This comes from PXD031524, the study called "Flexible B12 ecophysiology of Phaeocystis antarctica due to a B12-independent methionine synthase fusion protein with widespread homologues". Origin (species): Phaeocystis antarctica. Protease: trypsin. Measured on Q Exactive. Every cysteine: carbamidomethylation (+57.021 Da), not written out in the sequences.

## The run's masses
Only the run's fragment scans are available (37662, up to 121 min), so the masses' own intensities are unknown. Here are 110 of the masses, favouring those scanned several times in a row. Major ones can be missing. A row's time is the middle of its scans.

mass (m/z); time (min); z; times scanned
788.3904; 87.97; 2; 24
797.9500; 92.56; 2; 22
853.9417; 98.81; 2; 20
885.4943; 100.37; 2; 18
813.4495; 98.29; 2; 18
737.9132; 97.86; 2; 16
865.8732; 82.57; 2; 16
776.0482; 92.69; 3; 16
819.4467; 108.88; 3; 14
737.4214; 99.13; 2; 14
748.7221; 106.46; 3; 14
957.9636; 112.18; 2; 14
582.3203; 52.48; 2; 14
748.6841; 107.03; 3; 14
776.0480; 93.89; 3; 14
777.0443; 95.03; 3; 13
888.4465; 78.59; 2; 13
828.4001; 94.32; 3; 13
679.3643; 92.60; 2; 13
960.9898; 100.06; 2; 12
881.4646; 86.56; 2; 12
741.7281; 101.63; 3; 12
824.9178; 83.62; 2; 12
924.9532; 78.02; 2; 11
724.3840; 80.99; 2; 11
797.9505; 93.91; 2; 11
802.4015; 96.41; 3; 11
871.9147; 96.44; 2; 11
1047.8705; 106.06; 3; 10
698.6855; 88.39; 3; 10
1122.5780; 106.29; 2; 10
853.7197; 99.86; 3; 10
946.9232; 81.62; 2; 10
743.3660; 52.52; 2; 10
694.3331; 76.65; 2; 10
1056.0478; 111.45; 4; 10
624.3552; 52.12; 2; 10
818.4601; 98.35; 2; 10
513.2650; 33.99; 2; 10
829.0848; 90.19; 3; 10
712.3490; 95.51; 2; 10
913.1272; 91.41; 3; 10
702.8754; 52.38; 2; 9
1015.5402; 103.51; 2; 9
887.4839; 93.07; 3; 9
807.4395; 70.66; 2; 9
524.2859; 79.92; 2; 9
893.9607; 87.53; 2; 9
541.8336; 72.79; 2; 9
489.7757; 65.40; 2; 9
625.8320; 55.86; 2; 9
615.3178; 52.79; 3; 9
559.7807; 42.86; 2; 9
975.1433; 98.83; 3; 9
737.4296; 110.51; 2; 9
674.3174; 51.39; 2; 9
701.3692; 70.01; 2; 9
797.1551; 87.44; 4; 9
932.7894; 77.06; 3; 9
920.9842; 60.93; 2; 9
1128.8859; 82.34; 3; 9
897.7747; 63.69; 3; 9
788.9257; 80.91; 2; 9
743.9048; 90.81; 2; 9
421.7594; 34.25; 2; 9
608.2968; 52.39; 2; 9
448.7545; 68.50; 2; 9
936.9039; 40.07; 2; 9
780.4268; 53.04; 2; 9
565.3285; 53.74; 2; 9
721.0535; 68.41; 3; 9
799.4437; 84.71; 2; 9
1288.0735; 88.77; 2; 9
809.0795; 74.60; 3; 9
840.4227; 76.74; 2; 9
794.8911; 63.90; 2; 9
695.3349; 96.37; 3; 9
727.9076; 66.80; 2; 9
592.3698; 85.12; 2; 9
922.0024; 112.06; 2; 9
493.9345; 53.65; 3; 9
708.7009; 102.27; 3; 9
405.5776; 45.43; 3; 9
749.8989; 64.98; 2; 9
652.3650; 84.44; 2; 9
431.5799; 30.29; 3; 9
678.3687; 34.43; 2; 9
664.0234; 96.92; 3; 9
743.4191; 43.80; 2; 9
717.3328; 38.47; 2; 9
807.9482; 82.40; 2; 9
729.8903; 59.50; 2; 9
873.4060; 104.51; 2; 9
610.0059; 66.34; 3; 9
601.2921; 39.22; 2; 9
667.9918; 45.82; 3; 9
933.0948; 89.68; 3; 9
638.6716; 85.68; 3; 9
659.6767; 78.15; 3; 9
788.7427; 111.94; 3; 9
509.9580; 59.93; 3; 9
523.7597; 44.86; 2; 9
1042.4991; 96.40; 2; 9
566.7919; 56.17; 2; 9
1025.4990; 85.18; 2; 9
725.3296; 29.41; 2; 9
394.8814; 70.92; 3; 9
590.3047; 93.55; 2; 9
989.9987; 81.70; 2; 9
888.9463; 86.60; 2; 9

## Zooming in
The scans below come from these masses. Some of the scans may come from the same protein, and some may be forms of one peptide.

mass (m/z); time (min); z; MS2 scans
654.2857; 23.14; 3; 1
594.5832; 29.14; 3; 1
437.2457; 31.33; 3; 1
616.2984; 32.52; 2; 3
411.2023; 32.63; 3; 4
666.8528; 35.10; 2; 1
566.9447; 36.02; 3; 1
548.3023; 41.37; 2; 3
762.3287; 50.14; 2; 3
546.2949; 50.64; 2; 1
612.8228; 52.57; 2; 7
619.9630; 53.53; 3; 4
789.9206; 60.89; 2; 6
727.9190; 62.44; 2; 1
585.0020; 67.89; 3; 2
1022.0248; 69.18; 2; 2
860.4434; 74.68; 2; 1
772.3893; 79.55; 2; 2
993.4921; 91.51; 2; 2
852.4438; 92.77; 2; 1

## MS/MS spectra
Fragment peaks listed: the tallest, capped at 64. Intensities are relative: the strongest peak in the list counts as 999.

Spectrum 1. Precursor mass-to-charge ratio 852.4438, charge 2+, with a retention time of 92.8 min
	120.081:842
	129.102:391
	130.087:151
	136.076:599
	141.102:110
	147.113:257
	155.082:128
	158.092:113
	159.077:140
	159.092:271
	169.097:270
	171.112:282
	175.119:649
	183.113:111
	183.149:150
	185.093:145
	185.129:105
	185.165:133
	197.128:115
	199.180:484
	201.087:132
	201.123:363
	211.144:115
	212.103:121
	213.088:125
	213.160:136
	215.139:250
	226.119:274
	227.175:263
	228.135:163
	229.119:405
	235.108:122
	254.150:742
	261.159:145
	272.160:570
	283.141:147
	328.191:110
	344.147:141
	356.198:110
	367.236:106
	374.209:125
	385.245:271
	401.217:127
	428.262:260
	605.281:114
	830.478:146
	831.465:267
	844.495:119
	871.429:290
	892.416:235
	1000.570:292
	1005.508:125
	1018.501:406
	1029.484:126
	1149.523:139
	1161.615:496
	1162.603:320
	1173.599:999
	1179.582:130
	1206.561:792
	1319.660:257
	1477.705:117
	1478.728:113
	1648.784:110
Suggested sequence: ILSALGMFEENAPVGR
Chance of being right: 99%
Not ruled out: none found
Ion assignments: imm F = 120.081, y1-NH3+ = 158.092, y1+ = 175.119, a2+ = 199.180, b2+ = 227.175, internal PVG = 254.150, internal LSA = 272.160, internal NAP = 283.141, b4-H2O+ = 367.236, b4+ = 385.245, y4+ = 428.262, y8+ = 871.429, y9+ = 1018.501, y11+ = 1206.561, y14+ = 1477.705

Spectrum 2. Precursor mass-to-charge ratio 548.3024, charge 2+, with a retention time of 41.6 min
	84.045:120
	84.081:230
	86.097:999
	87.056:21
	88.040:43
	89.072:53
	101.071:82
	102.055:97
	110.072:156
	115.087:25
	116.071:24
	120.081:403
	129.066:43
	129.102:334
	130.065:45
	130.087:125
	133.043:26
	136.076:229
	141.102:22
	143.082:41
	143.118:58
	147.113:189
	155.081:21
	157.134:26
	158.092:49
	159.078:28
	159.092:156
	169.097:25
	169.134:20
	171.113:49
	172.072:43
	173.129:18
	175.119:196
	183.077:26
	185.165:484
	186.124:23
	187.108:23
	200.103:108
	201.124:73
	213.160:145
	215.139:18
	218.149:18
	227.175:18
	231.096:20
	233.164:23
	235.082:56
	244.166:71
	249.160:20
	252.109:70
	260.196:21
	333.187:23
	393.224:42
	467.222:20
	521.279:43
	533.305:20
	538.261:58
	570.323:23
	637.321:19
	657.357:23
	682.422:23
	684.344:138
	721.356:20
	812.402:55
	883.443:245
Suggested sequence: LVAQYQAFR
Chance of being right: 99%
Not ruled out: none found
Ion assignments: imm Q-NH3 = 84.045, imm L/I = 86.097, imm Q = 101.071, imm F = 120.081, imm Y = 136.076, internal VA-CO = 143.118, y1-NH3+ = 158.092, internal VA = 171.113, y1+ = 175.119, a2+ = 185.165, internal AQ = 200.103, b2+ = 213.160, y3+ = 393.224, y4+ = 521.279, y5+ = 684.344, y6+ = 812.402, y7+ = 883.443

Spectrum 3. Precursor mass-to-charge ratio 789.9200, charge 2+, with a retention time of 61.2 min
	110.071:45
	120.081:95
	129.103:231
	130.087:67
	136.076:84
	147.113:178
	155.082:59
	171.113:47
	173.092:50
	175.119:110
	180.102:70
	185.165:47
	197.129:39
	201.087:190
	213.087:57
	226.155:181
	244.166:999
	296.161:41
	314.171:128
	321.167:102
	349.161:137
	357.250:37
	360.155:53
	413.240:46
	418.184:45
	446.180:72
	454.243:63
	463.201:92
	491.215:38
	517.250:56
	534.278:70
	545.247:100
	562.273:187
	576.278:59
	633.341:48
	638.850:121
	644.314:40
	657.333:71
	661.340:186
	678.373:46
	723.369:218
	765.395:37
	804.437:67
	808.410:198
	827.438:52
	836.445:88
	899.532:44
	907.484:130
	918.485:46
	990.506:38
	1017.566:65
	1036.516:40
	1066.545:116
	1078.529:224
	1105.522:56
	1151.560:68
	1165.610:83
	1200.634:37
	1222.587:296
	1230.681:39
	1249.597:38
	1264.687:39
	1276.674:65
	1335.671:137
Suggested sequence: EAIVVTELPYSTQK selected as M+1
Chance of being right: 90%
Not ruled out: none found
Ion assignments: y1-H2O+ = 129.103, y1-NH3+ = 130.087, imm Y = 136.076, y1+ = 147.113, a2+ = 173.092, b2+ = 201.087, b3-H2O+ = 296.161, b3+ = 314.171, b4+ = 413.240, y6+ = 723.369, y7+ = 836.445, y9+ = 1066.545, y10+ = 1165.610, y11+ = 1264.687

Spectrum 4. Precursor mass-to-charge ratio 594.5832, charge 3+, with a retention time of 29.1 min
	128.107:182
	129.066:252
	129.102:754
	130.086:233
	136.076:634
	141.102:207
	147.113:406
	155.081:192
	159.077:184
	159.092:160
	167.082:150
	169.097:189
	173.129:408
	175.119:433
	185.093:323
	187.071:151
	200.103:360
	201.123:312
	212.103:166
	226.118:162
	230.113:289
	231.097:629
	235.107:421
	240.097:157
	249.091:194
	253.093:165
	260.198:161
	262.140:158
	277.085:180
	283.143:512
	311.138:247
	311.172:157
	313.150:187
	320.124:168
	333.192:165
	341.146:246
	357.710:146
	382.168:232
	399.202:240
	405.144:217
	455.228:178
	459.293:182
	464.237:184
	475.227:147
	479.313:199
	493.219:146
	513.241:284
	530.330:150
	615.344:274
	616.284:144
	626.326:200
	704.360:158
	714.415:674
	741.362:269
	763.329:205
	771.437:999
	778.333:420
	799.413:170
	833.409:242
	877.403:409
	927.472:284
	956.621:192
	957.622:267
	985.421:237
Suggested sequence: M[+15.9949]EQFSSADEDLNHDK
Chance of being right: 99%
Not ruled out: none found
Ion assignments: y1-H2O+ = 129.102, y1-NH3+ = 130.086, y1+ = 147.113, y3++ = 200.103, a2+ = 249.091, y2+ = 262.140, b2+ = 277.085, b3-CH4SO+ = 341.146, y3-NH3+ = 382.168, y3+ = 399.202, b3+ = 405.144, y8++ = 493.219, y4+ = 513.241, y5+ = 626.326, y6+ = 741.362, y8+ = 985.421
Another precursor seems to contribute: VTQTEGM[+15.9949]M[+15.9949]VGPSAGAAIK, charge 3, m/z 593.96; its peaks: b2+ = 201.123, y2+ = 260.198, y5+ = 459.293, y6+ = 530.330, y8+ = 714.415, b7+ = 763.329, y9+ = 771.437

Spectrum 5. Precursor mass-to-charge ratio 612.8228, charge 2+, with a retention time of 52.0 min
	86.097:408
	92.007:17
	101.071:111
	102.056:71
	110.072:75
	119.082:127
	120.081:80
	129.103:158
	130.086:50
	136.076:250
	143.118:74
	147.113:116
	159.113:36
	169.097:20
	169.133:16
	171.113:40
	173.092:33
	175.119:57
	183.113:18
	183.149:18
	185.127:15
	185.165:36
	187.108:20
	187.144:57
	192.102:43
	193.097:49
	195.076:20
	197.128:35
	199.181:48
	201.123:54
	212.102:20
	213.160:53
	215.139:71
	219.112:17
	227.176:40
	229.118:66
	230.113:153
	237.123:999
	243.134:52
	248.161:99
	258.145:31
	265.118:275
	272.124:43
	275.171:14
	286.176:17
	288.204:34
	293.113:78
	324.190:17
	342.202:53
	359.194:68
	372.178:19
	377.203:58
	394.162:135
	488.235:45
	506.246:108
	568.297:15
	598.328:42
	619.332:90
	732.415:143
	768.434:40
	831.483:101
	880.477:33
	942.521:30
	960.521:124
Suggested sequence: TYEVLIEETK
Chance of being right: 99%
Not ruled out: none found
Ion assignments: imm L/I = 86.097, imm E = 102.056, y1-H2O+ = 129.103, y1-NH3+ = 130.086, imm Y = 136.076, y1+ = 147.113, internal VL-CO = 185.165, internal LI-CO = 199.181, internal EV-CO = 201.123, internal VL = 213.160, internal IE-CO = 215.139, internal LI = 227.176, internal EV = 229.118, a2+ = 237.123, internal IE = 243.134, y2+ = 248.161, b2+ = 265.118, internal YE = 293.113, internal EVL-H2O = 324.190, internal EVL = 342.202, y3-H2O+ = 359.194, internal IEE = 372.178, y3+ = 377.203, b3+ = 394.162, y4-H2O+ = 488.235, y4+ = 506.246, y5+ = 619.332, y6+ = 732.415, y7+ = 831.483, y8-H2O+ = 942.521, y8+ = 960.521

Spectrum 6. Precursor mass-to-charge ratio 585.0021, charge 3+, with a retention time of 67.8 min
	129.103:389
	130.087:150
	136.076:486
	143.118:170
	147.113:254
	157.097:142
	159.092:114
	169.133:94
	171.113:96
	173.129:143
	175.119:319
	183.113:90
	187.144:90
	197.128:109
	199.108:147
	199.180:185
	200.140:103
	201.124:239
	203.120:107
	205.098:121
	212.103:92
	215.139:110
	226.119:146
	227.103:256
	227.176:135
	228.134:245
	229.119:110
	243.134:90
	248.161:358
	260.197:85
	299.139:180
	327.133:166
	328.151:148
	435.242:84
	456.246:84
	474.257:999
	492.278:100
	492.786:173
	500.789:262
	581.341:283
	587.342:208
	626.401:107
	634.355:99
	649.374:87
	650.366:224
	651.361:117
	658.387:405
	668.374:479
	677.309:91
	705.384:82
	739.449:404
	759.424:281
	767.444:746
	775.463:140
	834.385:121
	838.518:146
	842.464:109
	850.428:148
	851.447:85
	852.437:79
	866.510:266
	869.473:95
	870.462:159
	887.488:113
Suggested sequence: RPVIDSVVQTALPETK
Chance of being right: 99%
Not ruled out: none found
Ion assignments: y1-H2O+ = 129.103, y1-NH3+ = 130.087, y1+ = 147.113, internal PV-CO = 169.133, internal PV = 197.128, internal PE-CO = 199.108, internal VQ-CO = 200.140, internal PE = 227.103, internal VQ = 228.134, y4-NH3++ = 229.119, y2+ = 248.161, internal PET = 328.151, y8-H2O++ = 435.242, y4-H2O+ = 456.246, y4+ = 474.257, b5+ = 581.341, y5+ = 587.342, b6-H2O+ = 650.366, b6+ = 668.374, a7+ = 739.449, y7+ = 759.424, b7+ = 767.444, a8+ = 838.518, b8+ = 866.510, y8-H2O+ = 869.473, y8-NH3+ = 870.462, y8+ = 887.488

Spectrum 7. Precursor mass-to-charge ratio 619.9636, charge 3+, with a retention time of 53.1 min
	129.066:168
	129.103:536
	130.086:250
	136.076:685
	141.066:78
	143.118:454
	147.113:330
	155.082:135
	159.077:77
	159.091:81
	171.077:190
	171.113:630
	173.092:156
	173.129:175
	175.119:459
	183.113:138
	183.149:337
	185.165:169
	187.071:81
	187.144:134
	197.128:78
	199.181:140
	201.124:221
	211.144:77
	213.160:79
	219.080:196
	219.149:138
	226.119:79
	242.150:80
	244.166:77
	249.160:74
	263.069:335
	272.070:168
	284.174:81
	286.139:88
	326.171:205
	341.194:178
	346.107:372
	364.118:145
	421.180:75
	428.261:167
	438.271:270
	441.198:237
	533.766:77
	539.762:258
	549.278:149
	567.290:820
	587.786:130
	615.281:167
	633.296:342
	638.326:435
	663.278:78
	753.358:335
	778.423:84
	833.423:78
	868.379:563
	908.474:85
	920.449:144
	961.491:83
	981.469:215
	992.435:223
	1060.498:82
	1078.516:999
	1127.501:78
Suggested sequence: VAVDM[+15.9949]TFPLDDAPEGHK
Chance of being right: 99%
Not ruled out: none found
Ion assignments: y1-H2O+ = 129.103, y1-NH3+ = 130.086, a2+ = 143.118, y1+ = 147.113, internal DA-CO = 159.077, b2+ = 171.113, internal PL-CO = 183.149, internal DA = 187.071, internal PL = 211.144, internal DM[+15.9949] = 263.069, y2+ = 284.174, internal AVD = 286.139, internal PLD = 326.171, y3+ = 341.194, internal DM[+15.9949]T-H2O = 346.107, internal DM[+15.9949]T = 364.118, internal PEGH = 421.180, internal PLDD = 441.198, y10++ = 539.762, y5-H2O+ = 549.278, y5+ = 567.290, b6-H2O+ = 615.281, b6+ = 633.296, y6+ = 638.326, y7+ = 753.358, y8+ = 868.379, y9+ = 981.469, y10-H2O+ = 1060.498, y10+ = 1078.516

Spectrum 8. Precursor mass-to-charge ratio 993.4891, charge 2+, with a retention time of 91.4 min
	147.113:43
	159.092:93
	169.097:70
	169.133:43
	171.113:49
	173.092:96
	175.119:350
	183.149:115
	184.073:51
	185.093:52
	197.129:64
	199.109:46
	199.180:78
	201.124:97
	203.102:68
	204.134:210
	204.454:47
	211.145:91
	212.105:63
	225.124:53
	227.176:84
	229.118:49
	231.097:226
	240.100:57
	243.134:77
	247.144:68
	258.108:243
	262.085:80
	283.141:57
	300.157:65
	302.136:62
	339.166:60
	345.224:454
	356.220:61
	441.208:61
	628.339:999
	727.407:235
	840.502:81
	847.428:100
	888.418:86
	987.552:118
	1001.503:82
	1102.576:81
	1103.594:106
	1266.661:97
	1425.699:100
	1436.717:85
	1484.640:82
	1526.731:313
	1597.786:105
Suggested sequence: TSSLATCYDFLVPADGLR
Chance of being right: 99%
Not ruled out: none found
Ion assignments: internal PA = 169.097, internal VP-CO = 169.133, internal GL = 171.113, internal AT = 173.092, y1+ = 175.119, internal VP = 197.129, internal SL = 201.124, b3-H2O+ = 258.108, internal TC = 262.085, y3+ = 345.224, y6+ = 628.339, y7+ = 727.407, y8+ = 840.502, y15-NH3++ = 847.428, y9+ = 987.552, y10+ = 1102.576, y12+ = 1425.699, b14+ = 1526.731, y14+ = 1597.786

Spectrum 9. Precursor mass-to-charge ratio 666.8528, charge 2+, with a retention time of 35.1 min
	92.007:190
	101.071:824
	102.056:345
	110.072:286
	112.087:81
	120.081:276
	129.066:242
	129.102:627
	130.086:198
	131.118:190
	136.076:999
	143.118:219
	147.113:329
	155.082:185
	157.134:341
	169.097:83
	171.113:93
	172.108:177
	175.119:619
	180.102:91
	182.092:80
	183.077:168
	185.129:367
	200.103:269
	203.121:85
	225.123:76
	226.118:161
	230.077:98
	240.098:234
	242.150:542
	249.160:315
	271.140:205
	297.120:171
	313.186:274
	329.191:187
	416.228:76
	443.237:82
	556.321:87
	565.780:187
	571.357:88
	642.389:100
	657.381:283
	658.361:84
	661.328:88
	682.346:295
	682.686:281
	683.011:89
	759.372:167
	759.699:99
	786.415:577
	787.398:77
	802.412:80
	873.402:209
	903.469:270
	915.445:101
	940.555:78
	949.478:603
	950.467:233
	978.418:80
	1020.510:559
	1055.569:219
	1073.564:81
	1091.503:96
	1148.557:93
Suggested sequence: IAQAYETLNGPR
Chance of being right: 99%
Not ruled out: none found
Ion assignments: imm Q = 101.071, imm E = 102.056, imm R-NH3 = 112.087, imm Y = 136.076, a2+ = 157.134, y1+ = 175.119, b2+ = 185.129, internal AQA = 271.140, b3+ = 313.186, y3+ = 329.191, y4+ = 443.237, y5+ = 556.321, y10-H2O++ = 565.780, b7-H2O+ = 759.372, y7+ = 786.415, y8+ = 949.478, y9+ = 1020.510, y10+ = 1148.557

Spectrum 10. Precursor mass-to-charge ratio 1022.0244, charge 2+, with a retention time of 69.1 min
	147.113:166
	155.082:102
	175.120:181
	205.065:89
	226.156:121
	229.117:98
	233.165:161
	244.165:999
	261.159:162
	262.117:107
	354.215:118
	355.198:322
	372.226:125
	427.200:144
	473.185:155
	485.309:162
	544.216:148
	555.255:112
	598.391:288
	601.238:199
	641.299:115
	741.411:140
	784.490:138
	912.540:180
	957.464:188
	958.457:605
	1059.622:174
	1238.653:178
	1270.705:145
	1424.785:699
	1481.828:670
Suggested sequence: ATGGM[+15.9949]GAGPGPNFQSVLLQPK
Chance of being right: 99%
Not ruled out: none found
Ion assignments: y1+ = 147.113, b2-H2O+ = 155.082, internal GM[+15.9949] = 205.065, y2-H2O+ = 226.156, y2+ = 244.165, internal NF = 262.117, y3-H2O+ = 354.215, y3-NH3+ = 355.198, y3+ = 372.226, b6-H2O+ = 473.185, y4+ = 485.309, b7-H2O+ = 544.216, b8-CH4SO+ = 555.255, y5+ = 598.391, b8-H2O+ = 601.238, y14++ = 741.411, y7+ = 784.490, y8+ = 912.540, y9+ = 1059.622, y11+ = 1270.705, y13+ = 1424.785, y14+ = 1481.828

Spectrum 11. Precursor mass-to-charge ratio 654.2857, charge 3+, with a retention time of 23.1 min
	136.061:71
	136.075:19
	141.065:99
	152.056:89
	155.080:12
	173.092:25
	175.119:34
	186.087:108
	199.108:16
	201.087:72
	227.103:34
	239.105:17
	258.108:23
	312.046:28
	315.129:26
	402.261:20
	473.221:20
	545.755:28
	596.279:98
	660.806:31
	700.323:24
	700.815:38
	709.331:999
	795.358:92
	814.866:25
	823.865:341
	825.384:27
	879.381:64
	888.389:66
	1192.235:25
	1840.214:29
Suggested sequence: GGAEGGDPETAEETEEARR
Chance of being right: 90%
Not ruled out: none found
Ion assignments: internal TA-H2O = 155.080, internal TA = 173.092, y1+ = 175.119, b3+ = 186.087, internal PE-CO = 199.108, internal AE = 201.087, internal PE = 227.103, internal GAE = 258.108, b4+ = 315.129, y3+ = 402.261, y9++ = 545.755, y10++ = 596.279, y11++ = 660.806, y12-H2O++ = 700.323, y12-NH3++ = 700.815, y12++ = 709.331, y14++ = 795.358, y15-H2O++ = 814.866, y15++ = 823.865, y16-H2O++ = 879.381, y16++ = 888.389

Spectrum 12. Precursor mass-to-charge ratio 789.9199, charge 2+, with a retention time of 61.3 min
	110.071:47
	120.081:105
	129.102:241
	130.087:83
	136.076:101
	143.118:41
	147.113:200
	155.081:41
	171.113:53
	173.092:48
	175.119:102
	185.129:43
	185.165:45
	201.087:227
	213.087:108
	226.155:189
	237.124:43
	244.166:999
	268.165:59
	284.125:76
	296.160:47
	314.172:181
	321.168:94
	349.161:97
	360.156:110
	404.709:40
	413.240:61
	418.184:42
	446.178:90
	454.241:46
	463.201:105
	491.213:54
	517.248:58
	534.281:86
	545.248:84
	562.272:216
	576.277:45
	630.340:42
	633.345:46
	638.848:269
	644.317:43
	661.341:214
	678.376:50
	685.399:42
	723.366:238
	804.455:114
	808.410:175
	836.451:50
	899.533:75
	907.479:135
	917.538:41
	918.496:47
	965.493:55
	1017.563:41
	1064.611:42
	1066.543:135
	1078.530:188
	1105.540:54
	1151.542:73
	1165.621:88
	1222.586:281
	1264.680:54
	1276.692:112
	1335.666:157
Suggested sequence: EAIVVTELPYSTQK selected as M+1
Chance of being right: 90%
Not ruled out: none found
Ion assignments: y1-H2O+ = 129.102, y1-NH3+ = 130.087, imm Y = 136.076, y1+ = 147.113, a2+ = 173.092, b2+ = 201.087, b3-H2O+ = 296.160, b3+ = 314.172, b4+ = 413.240, y6+ = 723.366, y7+ = 836.451, y8+ = 965.493, y9+ = 1066.543, y10+ = 1165.621, y11+ = 1264.680

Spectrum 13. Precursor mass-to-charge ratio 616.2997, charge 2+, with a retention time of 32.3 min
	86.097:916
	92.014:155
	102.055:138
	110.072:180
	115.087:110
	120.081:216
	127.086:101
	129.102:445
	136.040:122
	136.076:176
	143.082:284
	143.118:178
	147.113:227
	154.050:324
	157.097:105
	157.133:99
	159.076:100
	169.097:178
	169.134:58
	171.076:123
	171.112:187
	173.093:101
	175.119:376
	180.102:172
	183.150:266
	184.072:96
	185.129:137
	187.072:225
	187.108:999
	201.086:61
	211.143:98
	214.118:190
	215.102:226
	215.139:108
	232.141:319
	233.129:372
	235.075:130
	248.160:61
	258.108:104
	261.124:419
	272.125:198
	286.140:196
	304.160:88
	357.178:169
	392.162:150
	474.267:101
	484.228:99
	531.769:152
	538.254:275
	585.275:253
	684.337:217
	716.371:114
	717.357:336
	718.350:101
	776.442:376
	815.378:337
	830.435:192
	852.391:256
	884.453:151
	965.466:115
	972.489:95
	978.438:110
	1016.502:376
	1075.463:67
Suggested sequence: GVPYMVTHDGR
Chance of being right: 99%
Not ruled out: none found
Ion assignments: imm H = 110.072, a2+ = 129.102, imm Y = 136.076, b2+ = 157.097, y1+ = 175.119, y2+ = 232.141, internal PYM = 392.162, y4+ = 484.228, y9++ = 538.254, y5+ = 585.275, y6+ = 684.337, y7+ = 815.378

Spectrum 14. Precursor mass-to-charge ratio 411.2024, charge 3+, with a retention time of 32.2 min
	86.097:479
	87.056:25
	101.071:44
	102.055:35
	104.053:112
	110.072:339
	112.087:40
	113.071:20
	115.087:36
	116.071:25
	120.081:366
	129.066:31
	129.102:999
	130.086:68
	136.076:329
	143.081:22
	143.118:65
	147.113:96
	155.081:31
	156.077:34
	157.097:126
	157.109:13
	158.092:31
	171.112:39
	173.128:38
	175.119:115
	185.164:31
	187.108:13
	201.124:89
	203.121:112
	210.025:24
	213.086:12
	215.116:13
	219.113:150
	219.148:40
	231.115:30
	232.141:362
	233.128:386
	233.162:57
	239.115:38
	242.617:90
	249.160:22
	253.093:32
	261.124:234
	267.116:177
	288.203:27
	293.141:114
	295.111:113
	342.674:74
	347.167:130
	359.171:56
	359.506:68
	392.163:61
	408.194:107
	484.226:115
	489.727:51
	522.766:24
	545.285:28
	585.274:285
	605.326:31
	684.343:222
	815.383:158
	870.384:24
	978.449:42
The same neutral mass as scan 13, in a different charge state and at about the same time. Recurring here: that scan's b2+, y1+, y2+, y4+, y5+, y6+ and y7+.
Suggested sequence: GVPYMVTHDGR
Chance of being right: 99%
Not ruled out: none found
Ion assignments: imm M = 104.053, imm H = 110.072, imm R-NH3 = 112.087, a2+ = 129.102, imm Y = 136.076, b2+ = 157.097, y1-H2O+ = 157.109, y1-NH3+ = 158.092, internal VT-CO = 173.128, y1+ = 175.119, internal VT = 201.124, internal MV-CO = 203.121, y2-NH3+ = 215.116, internal MV = 231.115, y2+ = 232.141, internal PY-CO = 233.128, internal TH = 239.115, y4++ = 242.617, internal HD = 253.093, internal PY = 261.124, internal YM-CO = 267.116, y5++ = 293.141, internal YM = 295.111, y6++ = 342.674, y3+ = 347.167, y9+++ = 359.171, y9+++ isotope = 359.506, internal PYM = 392.163, y7++ = 408.194, y4+ = 484.226, y8++ = 489.727, y5+ = 585.274, y6+ = 684.343, y7+ = 815.383, y8+ = 978.449

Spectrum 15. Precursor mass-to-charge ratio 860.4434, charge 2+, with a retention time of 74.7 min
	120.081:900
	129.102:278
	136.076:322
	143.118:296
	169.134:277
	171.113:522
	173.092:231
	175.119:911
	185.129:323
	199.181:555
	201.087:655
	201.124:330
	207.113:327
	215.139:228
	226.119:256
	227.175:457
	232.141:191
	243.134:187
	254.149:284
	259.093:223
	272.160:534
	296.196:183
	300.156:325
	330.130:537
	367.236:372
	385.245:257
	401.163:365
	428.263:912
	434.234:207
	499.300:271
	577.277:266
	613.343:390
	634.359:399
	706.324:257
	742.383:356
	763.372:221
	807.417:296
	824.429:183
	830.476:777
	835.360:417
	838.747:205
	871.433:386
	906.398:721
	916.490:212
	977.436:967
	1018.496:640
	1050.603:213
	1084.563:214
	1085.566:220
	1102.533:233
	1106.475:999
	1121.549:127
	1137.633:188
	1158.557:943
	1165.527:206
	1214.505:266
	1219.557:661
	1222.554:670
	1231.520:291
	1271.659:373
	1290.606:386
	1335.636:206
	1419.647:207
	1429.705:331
Against scan 1, the neutral mass is about 16.00 Da heavier. Recurring here: scan 1's b2+, b4+, y1+, y4+, y8+ and y9+. Moved by the same mass: that scan's y11+ to 1222.554.
Suggested sequence: ILSALGM[+15.9949]FEENAPVGR
Chance of being right: 99%
Not ruled out: none found
Ion assignments: imm F = 120.081, y1+ = 175.119, a2+ = 199.181, b2+ = 227.175, y2+ = 232.141, internal PVG = 254.149, internal LSA = 272.160, b3-H2O+ = 296.196, b4-H2O+ = 367.236, b4+ = 385.245, y4+ = 428.263, y5+ = 499.300, y6+ = 613.343, y7+ = 742.383, y8+ = 871.433, y9+ = 1018.496, y11-CH4SO+ = 1158.557, y10+ = 1165.527, y11+ = 1222.554, y12+ = 1335.636, y14-CH4SO+ = 1429.705
Another precursor seems to contribute: VAEEALEAAEECLER, charge 2, m/z 859.90; its peaks: b2+ = 171.113, b3+ = 300.156, y4+ = 577.277, y5+ = 706.324, y6+ = 835.360, y7+ = 906.398, y8+ = 977.436, y9+ = 1106.475, y10+ = 1219.557, y11+ = 1290.606, y12+ = 1419.647

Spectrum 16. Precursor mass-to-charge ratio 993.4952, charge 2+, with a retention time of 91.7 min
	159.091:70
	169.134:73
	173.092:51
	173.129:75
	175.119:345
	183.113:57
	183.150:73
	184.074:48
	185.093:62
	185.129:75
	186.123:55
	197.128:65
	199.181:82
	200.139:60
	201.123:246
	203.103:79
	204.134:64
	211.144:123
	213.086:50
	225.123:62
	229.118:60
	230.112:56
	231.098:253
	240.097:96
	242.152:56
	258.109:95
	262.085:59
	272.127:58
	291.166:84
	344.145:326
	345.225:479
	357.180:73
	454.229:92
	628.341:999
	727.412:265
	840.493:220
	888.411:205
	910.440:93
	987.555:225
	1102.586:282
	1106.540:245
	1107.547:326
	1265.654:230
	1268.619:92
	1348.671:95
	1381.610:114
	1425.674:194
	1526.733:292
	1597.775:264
Same precursor as scan 8 and at about the same time. Shared peaks include that scan's y3+, y6+, y7+, y8+, y9+, y10+, y12+ and y14+.
Suggested sequence: TSSLATCYDFLVPADGLR
Chance of being right: 90%
Not ruled out: none found
Ion assignments: internal VP-CO = 169.134, internal AT = 173.092, internal SL-CO = 173.129, y1+ = 175.119, internal SL-H2O = 183.113, internal LA = 185.129, internal VP = 197.128, internal SL = 201.123, b3-H2O+ = 258.109, internal TC = 262.085, y3+ = 345.225, internal PADGL = 454.229, y6+ = 628.341, y7+ = 727.412, y8+ = 840.493, y9+ = 987.555, y10+ = 1102.586, y11+ = 1265.654, y12+ = 1425.674, b14+ = 1526.733, y14+ = 1597.775

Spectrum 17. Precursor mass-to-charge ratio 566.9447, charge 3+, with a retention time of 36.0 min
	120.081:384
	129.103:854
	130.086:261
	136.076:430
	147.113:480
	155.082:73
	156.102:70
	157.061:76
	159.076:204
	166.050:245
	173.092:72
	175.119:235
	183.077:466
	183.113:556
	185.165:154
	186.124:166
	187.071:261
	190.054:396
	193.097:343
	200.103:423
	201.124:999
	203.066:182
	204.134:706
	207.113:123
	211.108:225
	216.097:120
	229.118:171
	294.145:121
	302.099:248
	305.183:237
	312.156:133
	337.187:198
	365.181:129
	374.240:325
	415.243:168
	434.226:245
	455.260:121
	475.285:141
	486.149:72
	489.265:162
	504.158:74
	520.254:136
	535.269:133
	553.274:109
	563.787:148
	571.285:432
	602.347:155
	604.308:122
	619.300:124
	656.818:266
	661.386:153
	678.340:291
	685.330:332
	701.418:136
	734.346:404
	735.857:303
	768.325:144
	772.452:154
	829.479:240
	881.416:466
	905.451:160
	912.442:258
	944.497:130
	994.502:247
Suggested sequence: EVTGGEGCHAVIDGIGK
Chance of being right: 99%
Not ruled out: none found
Ion assignments: y1-H2O+ = 129.103, y1-NH3+ = 130.086, y1+ = 147.113, y2-H2O+ = 186.124, a2+ = 201.124, y2+ = 204.134, b2-H2O+ = 211.108, internal TGG = 216.097, b2+ = 229.118, b3-H2O+ = 312.156, y4+ = 374.240, y9++ = 455.260, y5+ = 489.265, y11++ = 563.787, y6+ = 602.347, y12-H2O++ = 619.300, y13++ = 656.818, y14++ = 685.330, y7+ = 701.418, y15++ = 735.857, y8+ = 772.452

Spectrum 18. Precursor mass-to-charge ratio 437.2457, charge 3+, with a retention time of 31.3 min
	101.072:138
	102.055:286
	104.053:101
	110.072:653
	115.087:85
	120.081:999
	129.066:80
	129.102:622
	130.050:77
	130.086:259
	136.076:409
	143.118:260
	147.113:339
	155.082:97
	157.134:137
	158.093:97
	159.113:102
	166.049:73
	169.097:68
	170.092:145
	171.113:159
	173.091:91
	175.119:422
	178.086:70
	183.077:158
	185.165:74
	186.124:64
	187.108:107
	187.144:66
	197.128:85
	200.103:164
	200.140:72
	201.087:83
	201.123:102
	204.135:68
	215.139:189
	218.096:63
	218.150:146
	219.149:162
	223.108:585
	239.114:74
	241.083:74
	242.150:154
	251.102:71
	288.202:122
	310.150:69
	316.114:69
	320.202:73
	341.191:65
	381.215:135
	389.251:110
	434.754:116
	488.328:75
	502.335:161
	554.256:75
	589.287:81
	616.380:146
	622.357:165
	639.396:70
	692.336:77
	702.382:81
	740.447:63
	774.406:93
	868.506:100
Suggested sequence: AQELGATHTIIR
Chance of being right: 99%
Not ruled out: none found
Ion assignments: imm Q = 101.072, imm E = 102.055, imm H = 110.072, y1-NH3+ = 158.093, y1+ = 175.119, b2-NH3+ = 183.077, b2+ = 200.103, internal LGA = 242.150, y2+ = 288.202, internal ATH = 310.150, y5++ = 320.202, y8++ = 434.754, y4+ = 502.335, y5+ = 639.396, y6+ = 740.447, y8+ = 868.506

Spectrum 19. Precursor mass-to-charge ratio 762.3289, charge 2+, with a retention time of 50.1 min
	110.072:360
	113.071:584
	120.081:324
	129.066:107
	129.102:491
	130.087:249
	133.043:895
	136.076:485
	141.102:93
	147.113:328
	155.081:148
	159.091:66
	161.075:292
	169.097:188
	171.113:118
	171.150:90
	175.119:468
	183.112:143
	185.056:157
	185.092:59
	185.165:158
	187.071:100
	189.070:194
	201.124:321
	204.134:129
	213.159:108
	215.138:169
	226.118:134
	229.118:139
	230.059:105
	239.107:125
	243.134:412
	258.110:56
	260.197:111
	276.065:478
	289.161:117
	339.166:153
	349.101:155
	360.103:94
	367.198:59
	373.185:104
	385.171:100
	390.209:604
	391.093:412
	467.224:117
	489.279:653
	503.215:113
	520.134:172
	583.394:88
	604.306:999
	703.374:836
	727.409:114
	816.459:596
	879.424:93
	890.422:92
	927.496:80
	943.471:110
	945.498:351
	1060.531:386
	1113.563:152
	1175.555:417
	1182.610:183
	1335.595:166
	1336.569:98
Suggested sequence: GMCDDELVDVTNR
Chance of being right: 99%
Not ruled out: none found
Ion assignments: imm C(cam) = 133.043, a2+ = 161.075, y1+ = 175.119, internal VT-H2O = 183.112, internal LV-CO = 185.165, b2+ = 189.070, internal VT = 201.124, internal LV = 213.159, internal EL-CO = 215.138, internal EL = 243.134, internal CD = 276.065, y2+ = 289.161, b3+ = 349.101, internal DDE = 360.103, y3-NH3+ = 373.185, y3+ = 390.209, internal CDD = 391.093, y4+ = 489.279, internal CDDE = 520.134, y5+ = 604.306, y6+ = 703.374, y7+ = 816.459, y8-H2O+ = 927.496, y8+ = 945.498, y9+ = 1060.531, y10+ = 1175.555, y11+ = 1335.595

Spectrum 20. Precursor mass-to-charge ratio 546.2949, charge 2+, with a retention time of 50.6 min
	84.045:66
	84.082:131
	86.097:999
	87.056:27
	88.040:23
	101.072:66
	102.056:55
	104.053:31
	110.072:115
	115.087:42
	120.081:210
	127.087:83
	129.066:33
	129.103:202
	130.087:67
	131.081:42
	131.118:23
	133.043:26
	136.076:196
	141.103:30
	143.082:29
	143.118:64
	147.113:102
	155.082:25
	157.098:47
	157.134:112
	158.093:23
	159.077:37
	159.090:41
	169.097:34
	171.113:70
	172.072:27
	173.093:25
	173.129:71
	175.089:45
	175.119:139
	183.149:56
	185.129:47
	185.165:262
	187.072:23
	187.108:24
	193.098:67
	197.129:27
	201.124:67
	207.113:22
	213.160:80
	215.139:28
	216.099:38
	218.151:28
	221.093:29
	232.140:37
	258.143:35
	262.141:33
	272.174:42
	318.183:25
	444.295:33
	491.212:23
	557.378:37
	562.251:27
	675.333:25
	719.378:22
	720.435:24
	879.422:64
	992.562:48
Suggested sequence: LVGFLANDDK
Chance of being right: 90%
Not ruled out: none found
Ion assignments: imm K-NH3 = 84.082, imm L/I = 86.097, imm N = 87.056, imm D = 88.040, imm F = 120.081, y1-H2O+ = 129.103, y1-NH3+ = 130.087, y1+ = 147.113, internal VG = 157.098, internal LA-CO = 157.134, internal LA = 185.129, a2+ = 185.165, b2+ = 213.160, y2+ = 262.141, internal GFL = 318.183, y4+ = 491.212, y5+ = 562.251, y6+ = 675.333, y8+ = 879.422

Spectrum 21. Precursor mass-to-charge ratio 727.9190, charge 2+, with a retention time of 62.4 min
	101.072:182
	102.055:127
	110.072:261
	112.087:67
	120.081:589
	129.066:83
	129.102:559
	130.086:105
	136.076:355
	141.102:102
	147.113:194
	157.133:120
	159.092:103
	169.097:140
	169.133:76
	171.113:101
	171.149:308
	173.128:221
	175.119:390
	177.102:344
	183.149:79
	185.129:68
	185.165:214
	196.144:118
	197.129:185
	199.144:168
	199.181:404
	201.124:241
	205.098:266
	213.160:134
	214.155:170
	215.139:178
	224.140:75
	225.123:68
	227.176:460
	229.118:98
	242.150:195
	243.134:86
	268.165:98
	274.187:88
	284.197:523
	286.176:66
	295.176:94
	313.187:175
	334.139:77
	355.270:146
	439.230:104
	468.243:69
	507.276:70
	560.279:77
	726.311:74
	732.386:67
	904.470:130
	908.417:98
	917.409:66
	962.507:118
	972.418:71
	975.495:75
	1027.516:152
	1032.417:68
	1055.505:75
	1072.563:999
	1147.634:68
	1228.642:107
Suggested sequence: LLGVPATATVEEVR
Chance of being right: 99%
Not ruled out: none found
Ion assignments: imm E = 102.055, imm R-NH3 = 112.087, y1+ = 175.119, a2+ = 199.181, b2+ = 227.176, internal VPA = 268.165, y2+ = 274.187, b3+ = 284.197, y6+ = 732.386, y8+ = 904.470, y9+ = 975.495, y10+ = 1072.563, y12+ = 1228.642

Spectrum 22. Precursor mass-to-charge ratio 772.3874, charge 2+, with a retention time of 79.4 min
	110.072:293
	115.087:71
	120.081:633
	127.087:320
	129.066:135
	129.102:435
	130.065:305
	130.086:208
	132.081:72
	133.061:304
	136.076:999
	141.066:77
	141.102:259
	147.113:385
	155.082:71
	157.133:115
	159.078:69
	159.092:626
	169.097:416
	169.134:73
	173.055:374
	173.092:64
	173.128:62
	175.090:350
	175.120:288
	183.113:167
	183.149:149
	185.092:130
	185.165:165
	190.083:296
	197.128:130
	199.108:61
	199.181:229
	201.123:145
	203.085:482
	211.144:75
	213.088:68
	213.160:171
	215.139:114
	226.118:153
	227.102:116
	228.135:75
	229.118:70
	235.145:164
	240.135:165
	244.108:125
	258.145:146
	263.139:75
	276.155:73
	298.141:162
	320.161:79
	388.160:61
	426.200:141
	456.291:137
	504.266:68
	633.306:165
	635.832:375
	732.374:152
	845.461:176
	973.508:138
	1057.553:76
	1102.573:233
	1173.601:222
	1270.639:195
Suggested sequence: AMAPAEQLVEEVEK
Chance of being right: 99%
Not ruled out: none found
Ion assignments: y1-H2O+ = 129.102, y1-NH3+ = 130.086, y1+ = 147.113, a2+ = 175.090, b2+ = 203.085, internal APA = 240.135, y2-H2O+ = 258.145, y2+ = 276.155, internal PAE = 298.141, internal PAEQ = 426.200, y4+ = 504.266, y5+ = 633.306, y11++ = 635.832, y6+ = 732.374, y7+ = 845.461, y8+ = 973.508, y9+ = 1102.573, y10+ = 1173.601, y11+ = 1270.639

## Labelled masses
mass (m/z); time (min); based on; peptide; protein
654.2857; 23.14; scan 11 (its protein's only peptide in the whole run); GGAEGGDPETAEETEEARR; Uncharacterized protein (A0A7S0EYP3) (rests on one peptide)
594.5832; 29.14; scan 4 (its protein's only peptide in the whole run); M[+15.9949]EQFSSADEDLNHDK; YncI copper-binding domain-containing protein (A0A7S0I613) (rests on one peptide)
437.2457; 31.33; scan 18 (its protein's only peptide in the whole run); AQELGATHTIIR; Uncharacterized protein (A0A7S0HQ47) (rests on one peptide)
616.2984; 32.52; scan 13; GVPYMVTHDGR; 40S ribosomal protein S4 (A0A7S0F2Y9)
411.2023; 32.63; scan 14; GVPYMVTHDGR; 40S ribosomal protein S4 (A0A7S0F2Y9)
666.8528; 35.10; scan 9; IAQAYETLNGPR; J domain-containing protein (A0A7S0HSL1)
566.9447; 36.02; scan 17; EVTGGEGCHAVIDGIGK; Enoyl reductase (ER) domain-containing protein (A0A7S0EQV0)
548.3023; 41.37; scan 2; LVAQYQAFR; Plastid lipid-associated protein/fibrillin conserved domain-containing protein (A0A7S0NGC6)
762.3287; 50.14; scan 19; GMCDDELVDVTNR; Clathrin heavy chain (A0A7S0HVD5)
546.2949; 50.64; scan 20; LVGFLANDDK; Methenyltetrahydrofolate cyclohydrolase (A0A7S0F588)
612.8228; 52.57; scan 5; TYEVLIEETK; Sulphate adenylyltransferase catalytic domain-containing protein (A0A7S0EPR6)
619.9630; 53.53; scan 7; VAVDM[+15.9949]TFPLDDAPEGHK; Enoyl reductase (ER) domain-containing protein (A0A7S0EQV0)
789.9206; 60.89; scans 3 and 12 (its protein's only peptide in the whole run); EAIVVTELPYSTQK selected as M+1; DNA topoisomerase (ATP-hydrolyzing) (A0A7S0I5P0) (rests on one peptide)
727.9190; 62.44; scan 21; LLGVPATATVEEVR; J domain-containing protein (A0A7S0HSL1)
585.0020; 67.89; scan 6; RPVIDSVVQTALPETK; Clathrin heavy chain (A0A7S0HVD5)
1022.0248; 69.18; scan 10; ATGGM[+15.9949]GAGPGPNFQSVLLQPK; V-type proton ATPase subunit C (A0A7S0ECA4)
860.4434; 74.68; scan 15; ILSALGM[+15.9949]FEENAPVGR; Methenyltetrahydrofolate cyclohydrolase (A0A7S0F588)
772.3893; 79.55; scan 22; AMAPAEQLVEEVEK; Clathrin heavy chain (A0A7S0HVD5)
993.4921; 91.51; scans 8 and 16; TSSLATCYDFLVPADGLR; V-type proton ATPase subunit C (A0A7S0ECA4)
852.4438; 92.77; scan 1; ILSALGMFEENAPVGR; Methenyltetrahydrofolate cyclohydrolase (A0A7S0F588)

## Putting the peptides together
- Scans 1, 15 and 20: 2 peptides of Methenyltetrahydrofolate cyclohydrolase (PANT1444_LOCUS16719, A0A7S0F588). These scans cover residues 46-55 and 164-179 of its 349 residues.
- Scans 6, 19 and 22: 3 peptides of Clathrin heavy chain (PANT1444_LOCUS15705, A0A7S0HVD5). These scans cover residues 157-170, 243-255 and 291-306 of its 342 residues.
- Scans 7 and 17: 2 peptides of Enoyl reductase (ER) domain-containing protein (PANT1444_LOCUS11994, A0A7S0EQV0). These scans cover residues 176-192 and 266-282 of its 297 residues.
- Scans 8, 10 and 16: 2 peptides of V-type proton ATPase subunit C (PANT1444_LOCUS6060, A0A7S0ECA4). These scans cover residues 25-42 and 324-344 of its 397 residues.
- Scans 9 and 21: 2 peptides of J domain-containing protein (PANT1444_LOCUS12632, A0A7S0HSL1). These scans cover residues 30-43 and 67-78 of its 308 residues.